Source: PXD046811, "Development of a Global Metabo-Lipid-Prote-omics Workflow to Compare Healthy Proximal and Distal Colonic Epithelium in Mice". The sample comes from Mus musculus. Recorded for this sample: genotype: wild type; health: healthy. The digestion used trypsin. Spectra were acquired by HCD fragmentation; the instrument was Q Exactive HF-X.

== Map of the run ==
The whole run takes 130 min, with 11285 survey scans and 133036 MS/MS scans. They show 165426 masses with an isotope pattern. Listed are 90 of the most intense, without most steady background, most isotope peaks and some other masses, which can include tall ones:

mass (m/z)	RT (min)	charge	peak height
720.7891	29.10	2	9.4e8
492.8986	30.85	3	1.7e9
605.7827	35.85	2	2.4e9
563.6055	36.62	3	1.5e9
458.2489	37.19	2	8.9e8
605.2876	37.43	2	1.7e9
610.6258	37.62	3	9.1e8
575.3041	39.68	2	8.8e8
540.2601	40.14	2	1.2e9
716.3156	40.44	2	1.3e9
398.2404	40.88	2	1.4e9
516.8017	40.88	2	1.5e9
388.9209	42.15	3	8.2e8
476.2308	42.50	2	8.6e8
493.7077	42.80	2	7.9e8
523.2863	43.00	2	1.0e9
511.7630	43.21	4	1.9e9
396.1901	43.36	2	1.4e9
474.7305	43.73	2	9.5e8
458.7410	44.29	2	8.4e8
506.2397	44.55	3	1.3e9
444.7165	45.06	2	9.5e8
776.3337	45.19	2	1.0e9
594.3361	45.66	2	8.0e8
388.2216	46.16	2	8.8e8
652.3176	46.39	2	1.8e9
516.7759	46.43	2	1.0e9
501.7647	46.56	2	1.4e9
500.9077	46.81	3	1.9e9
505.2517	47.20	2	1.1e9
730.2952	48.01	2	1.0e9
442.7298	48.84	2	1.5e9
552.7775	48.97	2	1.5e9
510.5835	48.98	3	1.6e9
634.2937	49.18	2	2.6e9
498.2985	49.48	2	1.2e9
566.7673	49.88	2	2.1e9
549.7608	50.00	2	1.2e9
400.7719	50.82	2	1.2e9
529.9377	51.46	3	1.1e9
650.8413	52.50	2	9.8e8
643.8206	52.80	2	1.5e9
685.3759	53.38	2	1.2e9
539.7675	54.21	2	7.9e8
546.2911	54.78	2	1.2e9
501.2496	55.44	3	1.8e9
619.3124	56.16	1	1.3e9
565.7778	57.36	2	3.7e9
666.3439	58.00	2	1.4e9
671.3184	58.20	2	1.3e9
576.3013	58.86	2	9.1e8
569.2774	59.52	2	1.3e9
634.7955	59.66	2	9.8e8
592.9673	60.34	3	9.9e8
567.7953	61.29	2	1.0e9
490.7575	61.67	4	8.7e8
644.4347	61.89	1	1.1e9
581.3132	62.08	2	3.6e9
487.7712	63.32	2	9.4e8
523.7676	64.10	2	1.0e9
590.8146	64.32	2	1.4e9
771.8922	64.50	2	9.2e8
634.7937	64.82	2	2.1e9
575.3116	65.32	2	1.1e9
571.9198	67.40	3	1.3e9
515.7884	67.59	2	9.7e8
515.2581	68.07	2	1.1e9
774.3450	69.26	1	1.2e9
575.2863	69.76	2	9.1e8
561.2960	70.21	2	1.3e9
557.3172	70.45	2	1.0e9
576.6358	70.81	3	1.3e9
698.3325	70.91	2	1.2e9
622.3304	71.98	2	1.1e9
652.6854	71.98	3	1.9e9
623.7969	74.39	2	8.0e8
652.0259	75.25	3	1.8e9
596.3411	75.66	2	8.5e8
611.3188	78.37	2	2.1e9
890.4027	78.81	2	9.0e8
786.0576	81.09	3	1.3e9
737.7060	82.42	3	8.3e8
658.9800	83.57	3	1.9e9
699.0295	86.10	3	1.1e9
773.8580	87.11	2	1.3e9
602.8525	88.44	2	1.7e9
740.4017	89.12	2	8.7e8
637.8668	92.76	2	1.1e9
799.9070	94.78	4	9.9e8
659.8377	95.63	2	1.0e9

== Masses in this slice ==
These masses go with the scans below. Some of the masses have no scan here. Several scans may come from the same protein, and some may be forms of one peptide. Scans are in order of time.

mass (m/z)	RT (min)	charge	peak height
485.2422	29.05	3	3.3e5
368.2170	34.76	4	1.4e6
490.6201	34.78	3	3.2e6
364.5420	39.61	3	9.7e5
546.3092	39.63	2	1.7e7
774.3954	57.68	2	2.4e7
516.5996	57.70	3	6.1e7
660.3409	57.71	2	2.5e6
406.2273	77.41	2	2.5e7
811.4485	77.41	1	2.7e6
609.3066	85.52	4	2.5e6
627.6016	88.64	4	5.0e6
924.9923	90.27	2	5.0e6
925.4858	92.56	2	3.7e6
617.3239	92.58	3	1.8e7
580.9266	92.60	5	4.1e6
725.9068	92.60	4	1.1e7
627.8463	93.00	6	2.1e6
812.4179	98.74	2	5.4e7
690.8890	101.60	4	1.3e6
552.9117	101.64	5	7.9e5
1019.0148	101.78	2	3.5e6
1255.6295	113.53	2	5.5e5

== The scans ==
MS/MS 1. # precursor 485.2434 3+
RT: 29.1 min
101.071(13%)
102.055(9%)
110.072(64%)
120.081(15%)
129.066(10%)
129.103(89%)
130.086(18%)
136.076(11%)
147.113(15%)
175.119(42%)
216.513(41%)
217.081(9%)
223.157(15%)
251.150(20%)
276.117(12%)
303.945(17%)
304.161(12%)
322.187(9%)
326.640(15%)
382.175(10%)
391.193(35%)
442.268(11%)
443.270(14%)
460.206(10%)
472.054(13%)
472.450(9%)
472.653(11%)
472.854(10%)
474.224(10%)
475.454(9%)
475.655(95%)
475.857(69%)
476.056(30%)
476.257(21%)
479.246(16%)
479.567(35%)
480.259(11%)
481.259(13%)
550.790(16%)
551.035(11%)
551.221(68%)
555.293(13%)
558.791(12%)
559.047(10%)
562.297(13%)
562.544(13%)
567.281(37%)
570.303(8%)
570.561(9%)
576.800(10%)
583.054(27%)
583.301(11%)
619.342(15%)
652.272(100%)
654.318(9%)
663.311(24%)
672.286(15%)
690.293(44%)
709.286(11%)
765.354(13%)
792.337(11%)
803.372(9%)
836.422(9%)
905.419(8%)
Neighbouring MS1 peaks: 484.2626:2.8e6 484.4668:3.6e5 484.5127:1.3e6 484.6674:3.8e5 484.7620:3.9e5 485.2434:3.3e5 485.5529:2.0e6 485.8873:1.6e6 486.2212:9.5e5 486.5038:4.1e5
Putative peptide: KYEKLETEEER (90%)
Protein: Beta-adrenergic receptor kinase 1 (Grk2, Q99MK8)
Peak labels:
175.12: y1
304.16: y2
792.34: y6
905.42: y7
663.31: y10++
479.25: p-H2O+++
479.57: p-NH3+++
102.06: immonium E
136.08: immonium Y
Likely co-fragmented peptide: TDKDTEITC[+57.0215]SER [z=3] - b2 217.08, y3 391.19, b4 460.21, y4 551.22, y5 652.27, b6 690.29, y6 765.35

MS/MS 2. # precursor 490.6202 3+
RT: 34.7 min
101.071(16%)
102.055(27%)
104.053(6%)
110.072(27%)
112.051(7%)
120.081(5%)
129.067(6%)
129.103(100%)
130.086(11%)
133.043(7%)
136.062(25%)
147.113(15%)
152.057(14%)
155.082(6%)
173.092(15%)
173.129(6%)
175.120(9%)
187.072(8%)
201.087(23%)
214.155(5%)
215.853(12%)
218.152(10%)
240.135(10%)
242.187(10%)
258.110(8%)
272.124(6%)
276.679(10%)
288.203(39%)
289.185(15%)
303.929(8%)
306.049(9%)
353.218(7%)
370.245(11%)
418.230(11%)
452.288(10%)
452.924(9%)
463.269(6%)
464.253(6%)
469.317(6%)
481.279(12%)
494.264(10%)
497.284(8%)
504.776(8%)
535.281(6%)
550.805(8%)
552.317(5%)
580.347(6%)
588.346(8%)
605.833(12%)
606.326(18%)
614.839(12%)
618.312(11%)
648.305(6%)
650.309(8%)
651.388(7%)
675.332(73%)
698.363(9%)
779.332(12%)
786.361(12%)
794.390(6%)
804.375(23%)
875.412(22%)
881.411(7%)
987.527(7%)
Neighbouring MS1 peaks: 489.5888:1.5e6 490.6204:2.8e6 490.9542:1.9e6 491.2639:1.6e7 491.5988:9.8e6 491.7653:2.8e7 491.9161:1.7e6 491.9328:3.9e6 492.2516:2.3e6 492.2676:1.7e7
Putative peptide: LKQLAAEQGKDIR (99%)
Protein: Electron transfer flavoprotein-ubiquinone oxidoreductase, mitochondrial (Etfdh, Q921G7)
Peak labels:
175.12: y1
288.20: y2
588.35: y5
987.53: y9
494.26: y9++
550.81: y10++
614.84: y11++
452.92: y12+++
242.19: b2
370.25: b3
605.83: y11-H2O++
606.33: y11-NH3++
353.22: b3-NH3
101.07: immonium Q
102.06: immonium E
Likely co-fragmented peptide: QKIVQAEGEAEAAK [z=3] - y1 147.11, y2 218.15, y3 289.19, y4 418.23, b4 469.32, y6 618.31, y7 675.33, y8 804.38, y9 875.41

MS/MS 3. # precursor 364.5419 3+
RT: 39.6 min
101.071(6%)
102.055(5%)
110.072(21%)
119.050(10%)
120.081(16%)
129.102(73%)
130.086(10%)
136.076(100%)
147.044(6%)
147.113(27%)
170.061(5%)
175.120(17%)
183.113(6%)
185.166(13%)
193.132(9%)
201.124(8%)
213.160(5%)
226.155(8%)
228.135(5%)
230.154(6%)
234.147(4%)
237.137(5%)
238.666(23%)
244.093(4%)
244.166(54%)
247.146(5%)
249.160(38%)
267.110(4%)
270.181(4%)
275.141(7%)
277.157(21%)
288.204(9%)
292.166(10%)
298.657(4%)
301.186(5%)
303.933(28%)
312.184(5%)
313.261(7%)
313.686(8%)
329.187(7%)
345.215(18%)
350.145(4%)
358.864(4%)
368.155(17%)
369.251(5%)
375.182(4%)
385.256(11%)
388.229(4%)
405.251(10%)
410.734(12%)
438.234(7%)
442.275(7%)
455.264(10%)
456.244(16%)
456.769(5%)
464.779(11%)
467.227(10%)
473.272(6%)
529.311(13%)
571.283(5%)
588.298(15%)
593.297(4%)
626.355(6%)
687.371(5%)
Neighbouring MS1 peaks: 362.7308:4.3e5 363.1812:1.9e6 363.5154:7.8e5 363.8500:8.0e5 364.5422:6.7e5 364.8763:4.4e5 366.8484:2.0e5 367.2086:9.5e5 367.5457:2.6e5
Putative peptide: YKLVDQTPK (99%)
Protein: Cadherin-17 (Cdh17, Q9R100)
Peak labels:
147.11: y1
244.17: y2
345.22: y3
473.27: y4
237.14: y4++
588.30: y5
687.37: y6
464.78: y8++
292.17: b2
405.25: b3
129.10: y1-H2O
130.09: y1-NH3
226.16: y2-H2O
455.26: y4-H2O
456.24: y4-NH3
228.14: y4-H2O++
275.14: b2-NH3
388.23: b3-NH3
358.86: p-NH3+++
101.07: immonium Q
136.08: immonium Y

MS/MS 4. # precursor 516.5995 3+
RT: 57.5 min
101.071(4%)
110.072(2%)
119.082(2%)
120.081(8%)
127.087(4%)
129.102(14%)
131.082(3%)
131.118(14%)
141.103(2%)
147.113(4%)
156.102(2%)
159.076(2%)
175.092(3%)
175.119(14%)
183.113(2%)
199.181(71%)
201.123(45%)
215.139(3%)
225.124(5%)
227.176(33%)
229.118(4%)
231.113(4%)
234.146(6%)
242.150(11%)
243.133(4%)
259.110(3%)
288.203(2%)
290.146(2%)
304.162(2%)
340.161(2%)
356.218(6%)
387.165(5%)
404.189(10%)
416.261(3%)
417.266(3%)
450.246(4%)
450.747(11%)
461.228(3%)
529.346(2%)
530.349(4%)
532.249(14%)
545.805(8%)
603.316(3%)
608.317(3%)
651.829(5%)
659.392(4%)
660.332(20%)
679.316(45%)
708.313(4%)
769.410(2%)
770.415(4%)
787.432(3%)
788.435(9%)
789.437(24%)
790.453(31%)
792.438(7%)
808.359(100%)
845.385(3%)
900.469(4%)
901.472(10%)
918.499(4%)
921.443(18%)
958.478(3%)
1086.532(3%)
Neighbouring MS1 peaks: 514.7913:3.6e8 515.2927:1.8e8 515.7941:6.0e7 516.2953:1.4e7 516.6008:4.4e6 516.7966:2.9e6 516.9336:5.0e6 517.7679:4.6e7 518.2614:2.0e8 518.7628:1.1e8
Putative peptide: DINDNRPTFLQSK (90%)
Protein: Cadherin-17 (Cdh17, Q9R100)
Peak labels:
147.11: y1
234.15: y2
545.81: y9++
603.32: y10++
660.33: y11++
229.12: b2
129.10: y1-H2O
651.83: y11-NH3++
808.36: b7-NH3
404.19: b7-H2O++
201.12: a2
101.07: immonium Q
120.08: immonium F

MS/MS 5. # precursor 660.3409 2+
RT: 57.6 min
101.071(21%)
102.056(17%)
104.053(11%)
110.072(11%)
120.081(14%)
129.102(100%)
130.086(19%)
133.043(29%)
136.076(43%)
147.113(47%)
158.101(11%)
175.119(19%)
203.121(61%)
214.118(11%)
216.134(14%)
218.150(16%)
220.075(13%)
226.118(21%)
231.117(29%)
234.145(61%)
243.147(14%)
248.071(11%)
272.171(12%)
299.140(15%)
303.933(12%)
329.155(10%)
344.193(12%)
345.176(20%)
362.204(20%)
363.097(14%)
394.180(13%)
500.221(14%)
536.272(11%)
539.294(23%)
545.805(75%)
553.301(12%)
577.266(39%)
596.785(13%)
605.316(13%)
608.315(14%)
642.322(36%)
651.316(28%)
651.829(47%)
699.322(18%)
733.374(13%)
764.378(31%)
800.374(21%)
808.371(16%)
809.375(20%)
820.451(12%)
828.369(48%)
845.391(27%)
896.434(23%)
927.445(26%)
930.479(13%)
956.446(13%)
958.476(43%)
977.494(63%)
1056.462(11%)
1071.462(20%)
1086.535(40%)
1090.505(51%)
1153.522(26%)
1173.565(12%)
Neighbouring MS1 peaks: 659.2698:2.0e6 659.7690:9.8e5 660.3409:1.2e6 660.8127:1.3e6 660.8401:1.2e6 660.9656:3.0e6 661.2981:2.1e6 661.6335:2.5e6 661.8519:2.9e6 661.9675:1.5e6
Relative to scan 4, this peptide measures about 228.11 Da lighter. The two peak together, so the shorter may have broken off the longer in the ion source. Shared peaks include that scan's y1, y2 and y9++.
Putative peptide: NDNRPTFLQSK (99%)
Protein: Cadherin-17 (Cdh17, Q9R100)
Peak labels:
147.11: y1
234.15: y2
362.20: y3
820.45: y7
545.81: y9++
500.22: b4
299.14: b5++
845.39: b7
958.48: b8
1086.54: b9
1173.57: b10
129.10: y1-H2O
130.09: y1-NH3
216.13: y2-H2O
344.19: y3-H2O
345.18: y3-NH3
828.37: b7-NH3
930.48: a8
651.83: p-NH3++
101.07: immonium Q
120.08: immonium F

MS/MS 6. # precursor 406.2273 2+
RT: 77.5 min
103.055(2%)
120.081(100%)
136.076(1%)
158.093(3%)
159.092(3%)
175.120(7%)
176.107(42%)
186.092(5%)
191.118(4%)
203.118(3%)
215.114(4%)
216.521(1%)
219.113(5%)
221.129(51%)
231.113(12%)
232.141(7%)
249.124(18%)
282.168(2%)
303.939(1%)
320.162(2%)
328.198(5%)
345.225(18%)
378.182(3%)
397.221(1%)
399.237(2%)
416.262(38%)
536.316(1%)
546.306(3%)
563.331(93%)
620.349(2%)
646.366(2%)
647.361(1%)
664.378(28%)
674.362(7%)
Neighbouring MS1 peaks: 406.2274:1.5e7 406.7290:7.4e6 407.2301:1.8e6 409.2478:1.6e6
Putative peptide: FTFALGR (99%)
Protein: Cadherin-17 (Cdh17, Q9R100)
Peak labels:
175.12: y1
232.14: y2
345.23: y3
416.26: y4
563.33: y5
282.17: y5++
664.38: y6
249.12: b2
158.09: y1-NH3
215.11: y2-NH3
328.20: y3-NH3
399.24: y4-NH3
546.31: y5-NH3
646.37: y6-H2O
231.11: b2-H2O
378.18: b3-H2O
221.13: a2
397.22: p-H2O++
191.12: internal-FA-CO
219.11: internal-FA
320.16: internal-TFA
120.08: immonium F

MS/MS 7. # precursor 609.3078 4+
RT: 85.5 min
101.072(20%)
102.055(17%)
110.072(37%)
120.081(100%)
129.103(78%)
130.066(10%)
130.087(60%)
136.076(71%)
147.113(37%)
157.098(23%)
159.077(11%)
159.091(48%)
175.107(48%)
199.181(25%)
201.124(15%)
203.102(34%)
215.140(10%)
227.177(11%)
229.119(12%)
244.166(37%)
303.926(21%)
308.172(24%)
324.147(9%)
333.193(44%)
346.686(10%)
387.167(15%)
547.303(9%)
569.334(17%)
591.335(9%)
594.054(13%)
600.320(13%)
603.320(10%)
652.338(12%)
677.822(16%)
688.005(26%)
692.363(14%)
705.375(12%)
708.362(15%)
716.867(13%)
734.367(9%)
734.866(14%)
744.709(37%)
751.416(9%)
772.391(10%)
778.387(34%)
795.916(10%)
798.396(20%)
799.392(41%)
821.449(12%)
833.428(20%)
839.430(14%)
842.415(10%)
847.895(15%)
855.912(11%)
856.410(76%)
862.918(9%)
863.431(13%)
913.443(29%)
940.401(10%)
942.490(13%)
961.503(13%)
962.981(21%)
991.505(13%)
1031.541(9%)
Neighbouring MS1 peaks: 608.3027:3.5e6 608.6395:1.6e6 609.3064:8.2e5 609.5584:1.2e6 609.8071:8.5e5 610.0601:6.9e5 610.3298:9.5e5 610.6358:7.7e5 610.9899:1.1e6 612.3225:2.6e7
Putative peptide: TTGLHVTEYEDNLKQSWVWK (99%)
Protein: Electron transfer flavoprotein-ubiquinone oxidoreductase, mitochondrial (Etfdh, Q921G7)
Peak labels:
147.11: y1
333.19: y2
705.38: y5
833.43: y6
652.34: y10++
716.87: y11++
798.40: y12++
862.92: y13++
913.44: y14++
962.98: y15++
688.01: y16+++
744.71: y18+++
778.39: y19+++
203.10: b2
839.43: b8
129.10: y1-H2O
130.09: y1-NH3
708.36: y11-NH3++
591.34: b6-H2O
692.36: b7-H2O
346.69: b7-H2O++
856.41: b15-H2O++
175.11: a2
159.08: internal-TG
201.12: internal-VT
308.17: internal-GLH
101.07: immonium Q
102.06: immonium E
110.07: immonium H
136.08: immonium Y
159.09: immonium W

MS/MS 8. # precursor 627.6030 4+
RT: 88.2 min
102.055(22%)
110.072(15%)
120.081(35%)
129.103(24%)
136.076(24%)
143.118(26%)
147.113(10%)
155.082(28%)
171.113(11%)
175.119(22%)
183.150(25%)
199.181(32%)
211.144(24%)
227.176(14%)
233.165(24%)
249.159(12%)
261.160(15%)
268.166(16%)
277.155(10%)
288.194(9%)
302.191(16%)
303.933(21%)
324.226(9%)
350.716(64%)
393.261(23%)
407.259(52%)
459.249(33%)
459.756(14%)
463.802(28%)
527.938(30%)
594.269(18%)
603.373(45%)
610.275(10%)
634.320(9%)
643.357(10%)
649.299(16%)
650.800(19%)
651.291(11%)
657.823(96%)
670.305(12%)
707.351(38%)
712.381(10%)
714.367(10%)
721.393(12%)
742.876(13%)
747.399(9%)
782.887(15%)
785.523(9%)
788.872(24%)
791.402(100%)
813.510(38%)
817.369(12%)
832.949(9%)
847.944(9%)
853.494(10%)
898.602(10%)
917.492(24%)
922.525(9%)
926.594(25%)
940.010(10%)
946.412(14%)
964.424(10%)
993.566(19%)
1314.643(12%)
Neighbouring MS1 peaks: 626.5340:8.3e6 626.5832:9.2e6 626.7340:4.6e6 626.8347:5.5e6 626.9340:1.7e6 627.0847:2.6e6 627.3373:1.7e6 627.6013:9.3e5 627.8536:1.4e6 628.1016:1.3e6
Putative peptide: HRIPVPILPGLPMNNHGNYIVR (99%)
Protein: Electron transfer flavoprotein-ubiquinone oxidoreductase, mitochondrial (Etfdh, Q921G7)
Peak labels:
175.12: y1
721.39: y6
1314.64: y11
657.82: y11++
714.37: y12++
742.88: y13++
791.40: y14++
527.94: y14+++
847.94: y15++
603.37: b5
302.19: b5++
350.72: b6++
813.51: b7
926.59: b8
463.80: b8++
782.89: y14-NH3++
898.60: a8
143.12: internal-GL-CO
155.08: internal-PG
171.11: internal-GL
183.15: internal-IP-CO
199.18: internal-IL-CO
211.14: internal-IP
227.18: internal-IL
249.16: internal-YI-CO
268.17: internal-LPG
277.16: internal-YI
324.23: internal-PIL
110.07: immonium H
136.08: immonium Y

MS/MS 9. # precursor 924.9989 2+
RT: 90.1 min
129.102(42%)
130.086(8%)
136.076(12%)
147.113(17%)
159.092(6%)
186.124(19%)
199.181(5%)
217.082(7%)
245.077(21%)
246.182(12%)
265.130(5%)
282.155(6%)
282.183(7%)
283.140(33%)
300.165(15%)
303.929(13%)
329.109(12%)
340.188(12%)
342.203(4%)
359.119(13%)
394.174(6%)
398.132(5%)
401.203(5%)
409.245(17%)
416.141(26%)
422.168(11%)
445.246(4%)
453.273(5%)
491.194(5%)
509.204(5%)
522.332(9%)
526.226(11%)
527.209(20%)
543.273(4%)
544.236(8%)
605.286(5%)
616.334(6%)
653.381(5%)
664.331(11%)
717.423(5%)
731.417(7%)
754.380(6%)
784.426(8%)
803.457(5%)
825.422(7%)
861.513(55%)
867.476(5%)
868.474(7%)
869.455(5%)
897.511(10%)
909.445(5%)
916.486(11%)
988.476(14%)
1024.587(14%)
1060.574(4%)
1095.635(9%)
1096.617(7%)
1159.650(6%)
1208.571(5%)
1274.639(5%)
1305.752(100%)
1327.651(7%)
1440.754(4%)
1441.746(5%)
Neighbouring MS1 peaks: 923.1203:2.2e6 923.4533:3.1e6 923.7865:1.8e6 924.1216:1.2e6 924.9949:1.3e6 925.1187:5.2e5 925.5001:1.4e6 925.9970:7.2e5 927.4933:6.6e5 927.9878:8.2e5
Putative peptide: DENGKPLAYPLEIYVK (90%)
Protein: Cadherin-17 (Cdh17, Q9R100)
Peak labels:
147.11: y1
246.18: y2
409.25: y3
522.33: y4
861.51: y7
1024.59: y8
1305.75: y11
653.38: y11++
717.42: y12++
867.48: y15++
245.08: b2
359.12: b3
416.14: b4
544.24: b5
754.38: b7
825.42: b8
988.48: b9
543.27: b10++
1327.65: b12
664.33: b12++
1440.75: b13
129.10: y1-H2O
130.09: y1-NH3
398.13: b4-H2O
526.23: b5-H2O
527.21: b5-NH3
217.08: a2
916.49: p-NH3++
186.12: internal-GK
282.18: internal-PLA
300.17: internal-NGK
340.19: internal-PLE
445.25: internal-PLAY
453.27: internal-PLEI
616.33: internal-PLEIY
136.08: immonium Y
1441.75: b13 13C

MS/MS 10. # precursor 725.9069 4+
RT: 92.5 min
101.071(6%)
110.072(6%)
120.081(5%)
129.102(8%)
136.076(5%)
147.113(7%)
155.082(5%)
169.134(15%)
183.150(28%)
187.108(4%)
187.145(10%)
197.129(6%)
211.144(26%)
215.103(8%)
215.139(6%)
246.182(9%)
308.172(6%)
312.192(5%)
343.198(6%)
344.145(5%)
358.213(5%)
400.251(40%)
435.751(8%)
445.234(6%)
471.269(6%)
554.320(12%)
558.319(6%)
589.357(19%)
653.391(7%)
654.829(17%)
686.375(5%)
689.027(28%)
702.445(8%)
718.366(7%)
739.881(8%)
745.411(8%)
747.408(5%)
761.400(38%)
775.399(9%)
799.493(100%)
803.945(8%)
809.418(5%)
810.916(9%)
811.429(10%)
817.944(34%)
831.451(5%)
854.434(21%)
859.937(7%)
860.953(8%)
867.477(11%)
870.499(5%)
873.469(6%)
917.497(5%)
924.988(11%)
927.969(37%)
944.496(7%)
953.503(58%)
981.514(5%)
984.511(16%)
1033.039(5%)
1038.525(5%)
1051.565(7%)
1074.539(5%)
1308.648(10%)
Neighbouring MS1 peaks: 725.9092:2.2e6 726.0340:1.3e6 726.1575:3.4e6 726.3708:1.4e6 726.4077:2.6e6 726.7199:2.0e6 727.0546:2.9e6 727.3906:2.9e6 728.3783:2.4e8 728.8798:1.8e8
Putative peptide: AVHHLQLAALDSHGAIVDGPVPITIEVK (99%)
Protein: Cadherin-17 (Cdh17, Q9R100)
Peak labels:
147.11: y1
246.18: y2
589.36: y5
702.45: y6
799.49: y7
400.25: y7++
308.17: b3
445.23: b4
558.32: b5
686.38: b6
870.50: b8
435.75: b8++
471.27: b9++
761.40: b15++
817.94: b16++
867.48: b17++
924.99: b18++
953.50: b19++
1051.57: b21++
129.10: y1-H2O
944.50: b19-H2O++
155.08: internal-GP
169.13: internal-PV-CO
187.11: internal-VD-CO
187.15: internal-IT-CO
197.13: internal-PV
215.10: internal-VD
215.14: internal-IT
312.19: internal-PIT
554.32: internal-PITIE
653.39: internal-PITIEV
101.07: immonium Q
110.07: immonium H
Likely co-fragmented peptide: IPIFSAAGLPHNEIAAQIC[+57.0215]R [z=3] - b2 211.14, y6 718.37, y7 831.45, y9 1074.54, y11 1308.65

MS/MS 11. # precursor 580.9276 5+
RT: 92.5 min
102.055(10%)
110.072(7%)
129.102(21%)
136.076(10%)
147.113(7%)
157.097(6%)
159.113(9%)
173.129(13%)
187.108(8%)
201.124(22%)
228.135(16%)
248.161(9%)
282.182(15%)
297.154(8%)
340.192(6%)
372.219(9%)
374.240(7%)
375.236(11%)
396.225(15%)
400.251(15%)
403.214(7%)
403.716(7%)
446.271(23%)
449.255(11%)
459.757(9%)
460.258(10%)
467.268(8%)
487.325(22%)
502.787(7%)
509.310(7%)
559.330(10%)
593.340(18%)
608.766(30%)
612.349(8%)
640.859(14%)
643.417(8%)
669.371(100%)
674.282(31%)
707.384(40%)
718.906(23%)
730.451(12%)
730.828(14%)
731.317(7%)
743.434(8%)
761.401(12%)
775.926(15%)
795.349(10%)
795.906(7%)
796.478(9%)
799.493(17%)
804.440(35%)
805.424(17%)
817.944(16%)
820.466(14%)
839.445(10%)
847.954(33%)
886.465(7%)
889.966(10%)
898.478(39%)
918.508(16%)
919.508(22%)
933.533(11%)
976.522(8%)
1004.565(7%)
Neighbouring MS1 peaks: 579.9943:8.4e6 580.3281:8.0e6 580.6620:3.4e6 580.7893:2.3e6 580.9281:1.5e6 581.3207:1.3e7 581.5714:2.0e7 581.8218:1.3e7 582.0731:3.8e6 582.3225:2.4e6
The same neutral mass as scan 10, at another charge and at about the same time. Shared peaks include that scan's b15++, b16++, y1, y7 and y7++.
Putative peptide: AVHHLQLAALDSHGAIVDGPVPITIEVK (60%) / something else (40%)
Protein: Cadherin-17 (Cdh17, Q9R100), if the peptide is right
Peak labels:
147.11: y1
799.49: y7
400.25: y7++
761.40: b15++
817.94: b16++
129.10: y1-H2O
102.06: immonium E
110.07: immonium H
Likely co-fragmented peptide: KHPEVDVLINFASLR [z=3] - y3 375.24, y4 446.27, y5 593.34, y6 707.38, b7 805.42, y7 820.47, b8 918.51

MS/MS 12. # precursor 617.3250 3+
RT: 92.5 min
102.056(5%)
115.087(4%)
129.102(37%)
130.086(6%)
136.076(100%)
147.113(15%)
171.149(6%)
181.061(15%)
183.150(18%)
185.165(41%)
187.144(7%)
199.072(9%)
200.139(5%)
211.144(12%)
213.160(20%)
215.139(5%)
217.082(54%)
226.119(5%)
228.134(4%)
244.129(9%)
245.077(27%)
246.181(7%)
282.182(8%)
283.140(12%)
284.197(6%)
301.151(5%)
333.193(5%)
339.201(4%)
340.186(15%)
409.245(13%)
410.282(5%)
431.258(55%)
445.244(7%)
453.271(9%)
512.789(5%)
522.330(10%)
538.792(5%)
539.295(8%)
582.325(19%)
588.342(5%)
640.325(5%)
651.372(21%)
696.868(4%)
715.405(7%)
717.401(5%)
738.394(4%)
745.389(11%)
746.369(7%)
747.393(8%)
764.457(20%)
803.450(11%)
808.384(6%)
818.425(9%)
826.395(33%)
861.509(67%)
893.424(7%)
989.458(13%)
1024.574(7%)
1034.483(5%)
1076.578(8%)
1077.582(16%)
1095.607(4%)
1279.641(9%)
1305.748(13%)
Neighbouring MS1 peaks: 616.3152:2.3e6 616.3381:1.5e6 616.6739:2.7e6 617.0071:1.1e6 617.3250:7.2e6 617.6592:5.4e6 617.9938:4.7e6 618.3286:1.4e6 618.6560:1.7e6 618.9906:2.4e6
Relative to scan 9, the neutral mass is about 0.97 Da heavier. Shared peaks include that scan's b2, y1, y2, y3, y4, y7, y8 and y11. Moved by the same mass: that scan's b8 to 826.40, b9 to 989.46.
Putative peptide: DEN[+0.9840]GKPLAYPLEIYVK (95%)
Protein: Cadherin-17 (Cdh17, Q9R100)
Peak labels:
147.11: y1
246.18: y2
409.25: y3
522.33: y4
651.37: y5
764.46: y6
861.51: y7
431.26: y7++
1024.57: y8
512.79: y8++
1095.61: y9
1305.75: y11
803.45: y14++
245.08: b2
826.40: b8
989.46: b9
129.10: y1-H2O
130.09: y1-NH3
808.38: b8-H2O
217.08: a2
183.15: internal-PL-CO
211.14: internal-PL
282.18: internal-PLA
301.15: internal-N[+0.9840]GK
340.19: internal-PLE
445.24: internal-PLAY
453.27: internal-PLEI
715.41: internal-PLEIYV
102.06: immonium E
136.08: immonium Y

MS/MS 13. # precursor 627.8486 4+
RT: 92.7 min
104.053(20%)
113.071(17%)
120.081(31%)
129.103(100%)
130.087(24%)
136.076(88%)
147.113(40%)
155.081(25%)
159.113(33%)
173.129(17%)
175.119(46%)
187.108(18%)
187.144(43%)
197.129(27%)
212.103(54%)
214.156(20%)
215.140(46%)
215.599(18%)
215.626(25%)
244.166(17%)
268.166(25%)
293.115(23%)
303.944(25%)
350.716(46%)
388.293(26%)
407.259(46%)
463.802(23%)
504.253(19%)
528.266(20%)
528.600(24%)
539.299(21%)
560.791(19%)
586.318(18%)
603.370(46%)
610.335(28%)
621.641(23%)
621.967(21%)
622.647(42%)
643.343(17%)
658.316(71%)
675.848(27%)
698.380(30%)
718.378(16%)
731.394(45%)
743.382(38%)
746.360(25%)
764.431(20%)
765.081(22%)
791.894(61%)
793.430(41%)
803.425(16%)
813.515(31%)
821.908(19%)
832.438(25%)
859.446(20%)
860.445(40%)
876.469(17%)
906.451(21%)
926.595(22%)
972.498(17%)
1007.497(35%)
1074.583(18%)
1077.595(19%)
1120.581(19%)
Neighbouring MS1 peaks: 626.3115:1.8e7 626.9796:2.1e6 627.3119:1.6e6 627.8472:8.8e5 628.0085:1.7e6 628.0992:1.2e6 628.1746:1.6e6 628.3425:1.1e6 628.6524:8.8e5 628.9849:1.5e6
Putative peptide: HRIPVPILPGLPMNNHGN[+0.9840]YIVR (40%) / HRIPVPILPGLPMN[+0.9840]NHGNYIVR (35%) / something else (25%)
The doubt is over which residue is modified.
Protein: Electron transfer flavoprotein-ubiquinone oxidoreductase, mitochondrial (Etfdh, Q921G7), if the peptide is right
Peak labels (best match):
175.12: y1
859.45: y7
658.32: y11++
791.89: y14++
528.27: y14+++
407.26: b3
603.37: b5
350.72: b6++
813.52: b7
926.60: b8
463.80: b8++
268.17: internal-LPG
104.05: immonium M
136.08: immonium Y
528.60: y14+++ 13C

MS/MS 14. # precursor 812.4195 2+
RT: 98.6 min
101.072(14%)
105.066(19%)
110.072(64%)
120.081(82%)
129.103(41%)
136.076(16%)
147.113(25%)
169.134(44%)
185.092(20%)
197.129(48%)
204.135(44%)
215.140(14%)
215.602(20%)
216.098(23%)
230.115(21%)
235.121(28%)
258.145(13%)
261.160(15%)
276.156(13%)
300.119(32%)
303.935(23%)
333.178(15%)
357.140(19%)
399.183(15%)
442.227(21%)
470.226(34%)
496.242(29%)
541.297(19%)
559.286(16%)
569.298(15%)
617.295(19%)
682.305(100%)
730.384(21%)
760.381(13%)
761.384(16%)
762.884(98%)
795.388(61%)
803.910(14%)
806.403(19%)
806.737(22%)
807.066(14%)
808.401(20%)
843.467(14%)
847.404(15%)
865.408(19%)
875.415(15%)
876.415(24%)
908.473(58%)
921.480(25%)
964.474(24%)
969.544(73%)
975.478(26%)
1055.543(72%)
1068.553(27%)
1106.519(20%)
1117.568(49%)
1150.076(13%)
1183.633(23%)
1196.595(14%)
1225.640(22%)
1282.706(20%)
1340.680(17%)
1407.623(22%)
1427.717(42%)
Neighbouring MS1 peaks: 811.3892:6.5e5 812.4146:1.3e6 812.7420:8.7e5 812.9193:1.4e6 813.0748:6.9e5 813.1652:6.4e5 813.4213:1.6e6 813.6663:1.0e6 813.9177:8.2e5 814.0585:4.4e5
Putative peptide: VPSDGLFLIGEYEGK (99%)
Protein: Cadherin-17 (Cdh17, Q9R100)
Peak labels:
147.11: y1
204.14: y2
333.18: y3
496.24: y4
682.31: y6
795.39: y7
908.47: y8
1055.54: y9
1225.64: y11
1340.68: y12
1427.72: y13
762.88: y14++
197.13: b2
569.30: b6
129.10: y1-H2O
169.13: a2
541.30: a6
803.91: p-NH3++
185.09: internal-PS
261.16: internal-LF
300.12: internal-PSD
357.14: internal-PSDG
470.23: internal-PSDGL
617.30: internal-PSDGLF
120.08: immonium F
136.08: immonium Y
Likely co-fragmented peptide: TGAIVDVPVGEELLGR [z=2] - b3 230.12, y9 969.54, y11 1183.63, y12 1282.71

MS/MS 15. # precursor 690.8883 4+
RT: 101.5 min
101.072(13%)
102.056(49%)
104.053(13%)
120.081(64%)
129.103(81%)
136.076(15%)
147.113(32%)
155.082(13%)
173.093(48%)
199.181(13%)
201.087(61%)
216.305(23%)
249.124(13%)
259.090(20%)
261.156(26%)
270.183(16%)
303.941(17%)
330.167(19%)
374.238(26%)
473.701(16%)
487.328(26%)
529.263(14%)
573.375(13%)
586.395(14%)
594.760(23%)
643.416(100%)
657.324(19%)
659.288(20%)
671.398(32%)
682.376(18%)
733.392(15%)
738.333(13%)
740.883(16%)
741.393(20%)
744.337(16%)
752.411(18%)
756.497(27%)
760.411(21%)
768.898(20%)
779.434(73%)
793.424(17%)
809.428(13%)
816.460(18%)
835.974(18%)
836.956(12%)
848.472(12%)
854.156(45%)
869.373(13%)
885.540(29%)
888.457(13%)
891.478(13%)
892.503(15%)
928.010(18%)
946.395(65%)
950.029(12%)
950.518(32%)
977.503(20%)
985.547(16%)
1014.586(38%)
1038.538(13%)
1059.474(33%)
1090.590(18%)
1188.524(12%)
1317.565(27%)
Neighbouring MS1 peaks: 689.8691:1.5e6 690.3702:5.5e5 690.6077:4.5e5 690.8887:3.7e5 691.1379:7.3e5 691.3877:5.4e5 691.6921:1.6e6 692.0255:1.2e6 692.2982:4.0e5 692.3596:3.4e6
Putative peptide: AEIINHLADLLTDQREEILLANKK (90%)
Protein: Delta-1-pyrroline-5-carboxylate synthase (Aldh18a1, Q9Z110)
Peak labels:
147.11: y1
573.38: y5
671.40: y11++
779.43: y13++
835.97: y14++
950.03: y16++
985.55: y17++
816.46: y21+++
854.16: y22+++
201.09: b2
977.50: b9
1090.59: b10
129.10: y1-H2O
173.09: a2
330.17: internal-LTD
101.07: immonium Q
102.06: immonium E

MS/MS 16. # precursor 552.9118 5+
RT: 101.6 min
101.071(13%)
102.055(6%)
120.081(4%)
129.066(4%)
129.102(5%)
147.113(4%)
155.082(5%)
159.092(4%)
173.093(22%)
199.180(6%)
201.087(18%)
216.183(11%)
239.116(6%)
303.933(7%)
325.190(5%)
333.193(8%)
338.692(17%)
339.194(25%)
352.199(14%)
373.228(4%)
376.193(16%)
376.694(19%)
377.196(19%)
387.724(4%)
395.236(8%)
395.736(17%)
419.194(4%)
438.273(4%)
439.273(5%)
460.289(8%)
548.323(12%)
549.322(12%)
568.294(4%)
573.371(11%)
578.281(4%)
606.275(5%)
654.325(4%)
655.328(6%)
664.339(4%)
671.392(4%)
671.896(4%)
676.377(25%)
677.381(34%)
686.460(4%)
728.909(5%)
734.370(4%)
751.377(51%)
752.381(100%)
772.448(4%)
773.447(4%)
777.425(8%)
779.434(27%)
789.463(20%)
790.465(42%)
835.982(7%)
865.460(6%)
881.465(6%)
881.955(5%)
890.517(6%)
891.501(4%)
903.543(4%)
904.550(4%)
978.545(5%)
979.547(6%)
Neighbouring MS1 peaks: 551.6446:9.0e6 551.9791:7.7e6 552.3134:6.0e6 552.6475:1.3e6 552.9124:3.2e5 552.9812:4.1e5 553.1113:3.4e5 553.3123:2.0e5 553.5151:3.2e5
Same neutral mass as scan 15, at another charge and at about the same time. Shared peaks include that scan's b2, y1, y5, y11++, y13++ and y14++.
Putative peptide: AEIINHLADLLTDQREEILLANKK (90%)
Protein: Delta-1-pyrroline-5-carboxylate synthase (Aldh18a1, Q9Z110)
Peak labels:
147.11: y1
460.29: y4
573.37: y5
686.46: y6
671.39: y11++
728.91: y12++
779.43: y13++
835.98: y14++
201.09: b2
129.10: y1-H2O
173.09: a2
101.07: immonium Q
102.06: immonium E
671.90: y11++ 13C
Likely co-fragmented peptide: THLPVQLLPSSFWK [z=3] - b2 239.12, y2 333.19, b3 352.20, b5 548.32, y5 654.33, b6 676.38, y6 751.38, b7 789.46

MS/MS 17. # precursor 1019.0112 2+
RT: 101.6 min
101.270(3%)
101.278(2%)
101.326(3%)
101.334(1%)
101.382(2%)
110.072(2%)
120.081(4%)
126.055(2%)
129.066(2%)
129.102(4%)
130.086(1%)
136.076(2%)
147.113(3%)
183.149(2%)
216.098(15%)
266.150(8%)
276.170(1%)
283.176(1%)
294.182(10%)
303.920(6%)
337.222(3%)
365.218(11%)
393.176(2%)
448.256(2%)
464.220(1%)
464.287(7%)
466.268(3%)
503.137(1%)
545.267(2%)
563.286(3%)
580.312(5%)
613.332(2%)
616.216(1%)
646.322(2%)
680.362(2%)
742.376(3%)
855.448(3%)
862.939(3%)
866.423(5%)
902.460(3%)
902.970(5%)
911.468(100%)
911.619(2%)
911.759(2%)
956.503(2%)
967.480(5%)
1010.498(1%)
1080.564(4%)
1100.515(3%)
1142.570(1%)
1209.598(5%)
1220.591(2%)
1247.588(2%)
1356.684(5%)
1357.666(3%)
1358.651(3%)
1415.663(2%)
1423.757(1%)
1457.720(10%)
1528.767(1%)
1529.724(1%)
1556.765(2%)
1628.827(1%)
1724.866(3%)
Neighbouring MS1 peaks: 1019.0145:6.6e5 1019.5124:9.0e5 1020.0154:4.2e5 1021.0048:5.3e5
Putative peptide: TNPPAVTFELTGETDGIFK (99%)
Protein: Cadherin-17 (Cdh17, Q9R100)
Peak labels:
147.11: y1
294.18: y2
464.29: y4
680.36: y6
866.42: y8
967.48: y9
1080.56: y10
1209.60: y11
1356.68: y12
1457.72: y13
1556.77: y14
1724.87: y16
862.94: y16++
911.47: y17++
216.10: b2
580.31: b6
1357.67: b13
129.10: y1-H2O
130.09: y1-NH3
276.17: y2-H2O
902.46: y17-H2O++
902.97: y17-NH3++
393.18: b4-NH3
464.22: b5-NH3
563.29: b6-NH3
1010.50: p-NH3++
266.15: internal-PPA
365.22: internal-PPAV
466.27: internal-PPAVT
613.33: internal-PPAVTF
120.08: immonium F

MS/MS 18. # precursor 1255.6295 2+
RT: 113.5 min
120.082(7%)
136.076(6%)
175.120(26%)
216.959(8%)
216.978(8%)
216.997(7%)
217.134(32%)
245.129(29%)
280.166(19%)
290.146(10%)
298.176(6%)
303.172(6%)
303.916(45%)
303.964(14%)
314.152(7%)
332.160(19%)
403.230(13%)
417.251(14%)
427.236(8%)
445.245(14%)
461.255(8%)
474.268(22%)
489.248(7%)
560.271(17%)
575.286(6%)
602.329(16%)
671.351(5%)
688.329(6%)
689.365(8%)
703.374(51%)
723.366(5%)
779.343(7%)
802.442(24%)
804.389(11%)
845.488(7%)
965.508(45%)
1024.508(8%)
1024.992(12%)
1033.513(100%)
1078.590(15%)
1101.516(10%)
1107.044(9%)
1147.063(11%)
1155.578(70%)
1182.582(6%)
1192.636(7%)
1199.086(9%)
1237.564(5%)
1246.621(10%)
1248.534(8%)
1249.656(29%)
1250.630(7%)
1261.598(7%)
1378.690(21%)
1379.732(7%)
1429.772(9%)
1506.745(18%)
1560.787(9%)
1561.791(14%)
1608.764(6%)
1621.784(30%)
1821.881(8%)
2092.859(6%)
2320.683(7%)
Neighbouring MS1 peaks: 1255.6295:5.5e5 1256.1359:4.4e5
Putative peptide: LSPFPFSIDQEGNIYVTQALDR (99%)
Protein: Cadherin-17 (Cdh17, Q9R100)
Peak labels:
175.12: y1
290.15: y2
403.23: y3
474.27: y4
602.33: y5
703.37: y6
802.44: y7
965.51: y8
1078.59: y9
1192.64: y10
1249.66: y11
1378.69: y12
1506.75: y13
1621.78: y14
1821.88: y16
1033.51: y18++
1107.04: y19++
1155.58: y20++
1199.09: y21++
298.18: b3
445.25: b4
689.37: b6
1261.60: b11
1024.51: y18-H2O++
1024.99: y18-NH3++
1147.06: y20-NH3++
280.17: b3-H2O
427.24: b4-H2O
671.35: b6-H2O
417.25: a4
1246.62: p-H2O++
217.13: internal-PF-CO
245.13: internal-PF
314.15: internal-SPF-H2O
332.16: internal-SPF
489.25: internal-PFPF
560.27: internal-PFSID
688.33: internal-PFSIDQ
120.08: immonium F
136.08: immonium Y

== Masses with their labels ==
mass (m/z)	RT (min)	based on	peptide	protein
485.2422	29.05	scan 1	KYEKLETEEER	Grk2
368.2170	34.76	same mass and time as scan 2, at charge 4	LKQLAAEQGKDIR	Etfdh
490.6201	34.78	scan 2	LKQLAAEQGKDIR	Etfdh
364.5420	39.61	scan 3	YKLVDQTPK	Cdh17
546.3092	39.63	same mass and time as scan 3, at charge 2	YKLVDQTPK	Cdh17
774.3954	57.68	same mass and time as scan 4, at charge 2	DINDNRPTFLQSK	Cdh17
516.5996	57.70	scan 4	DINDNRPTFLQSK	Cdh17
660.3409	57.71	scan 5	NDNRPTFLQSK	Cdh17
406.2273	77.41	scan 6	FTFALGR	Cdh17
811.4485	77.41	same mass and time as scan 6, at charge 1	FTFALGR	Cdh17
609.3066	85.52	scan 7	TTGLHVTEYEDNLKQSWVWK	Etfdh
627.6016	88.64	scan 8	HRIPVPILPGLPMNNHGNYIVR	Etfdh
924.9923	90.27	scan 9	DENGKPLAYPLEIYVK	Cdh17
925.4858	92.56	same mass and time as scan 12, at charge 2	DEN[+0.9840]GKPLAYPLEIYVK	Cdh17
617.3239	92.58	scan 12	DEN[+0.9840]GKPLAYPLEIYVK	Cdh17
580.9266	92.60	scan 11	AVHHLQLAALDSHGAIVDGPVPITIEVK (uncertain)	Cdh17, if the peptide is right
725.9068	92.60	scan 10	AVHHLQLAALDSHGAIVDGPVPITIEVK	Cdh17
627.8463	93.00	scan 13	HRIPVPILPGLPMNNHGN[+0.9840]YIVR (only a guess)	Etfdh, if the peptide is right
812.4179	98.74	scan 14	VPSDGLFLIGEYEGK	Cdh17
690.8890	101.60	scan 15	AEIINHLADLLTDQREEILLANKK	Aldh18a1
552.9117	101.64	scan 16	AEIINHLADLLTDQREEILLANKK	Aldh18a1
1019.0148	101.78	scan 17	TNPPAVTFELTGETDGIFK	Cdh17
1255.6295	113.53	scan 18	LSPFPFSIDQEGNIYVTQALDR	Cdh17

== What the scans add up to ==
- Scans 2, 7 and 8: 3 peptides of Electron transfer flavoprotein-ubiquinone oxidoreductase, mitochondrial (Etfdh, Q921G7). These scans cover residues 86-98, 153-174 and 426-445 of its 616 residues. Scan 13 may belong here too.
- Scans 3, 4, 5, 6, 9, 10, 12, 14, 17 and 18: 9 peptides of Cadherin-17 (Cdh17, Q9R100). These scans cover residues 52-70, 89-129, 278-299, 313-328, 378-401 and 702-708 of its 827 residues. Scan 11 may belong here too.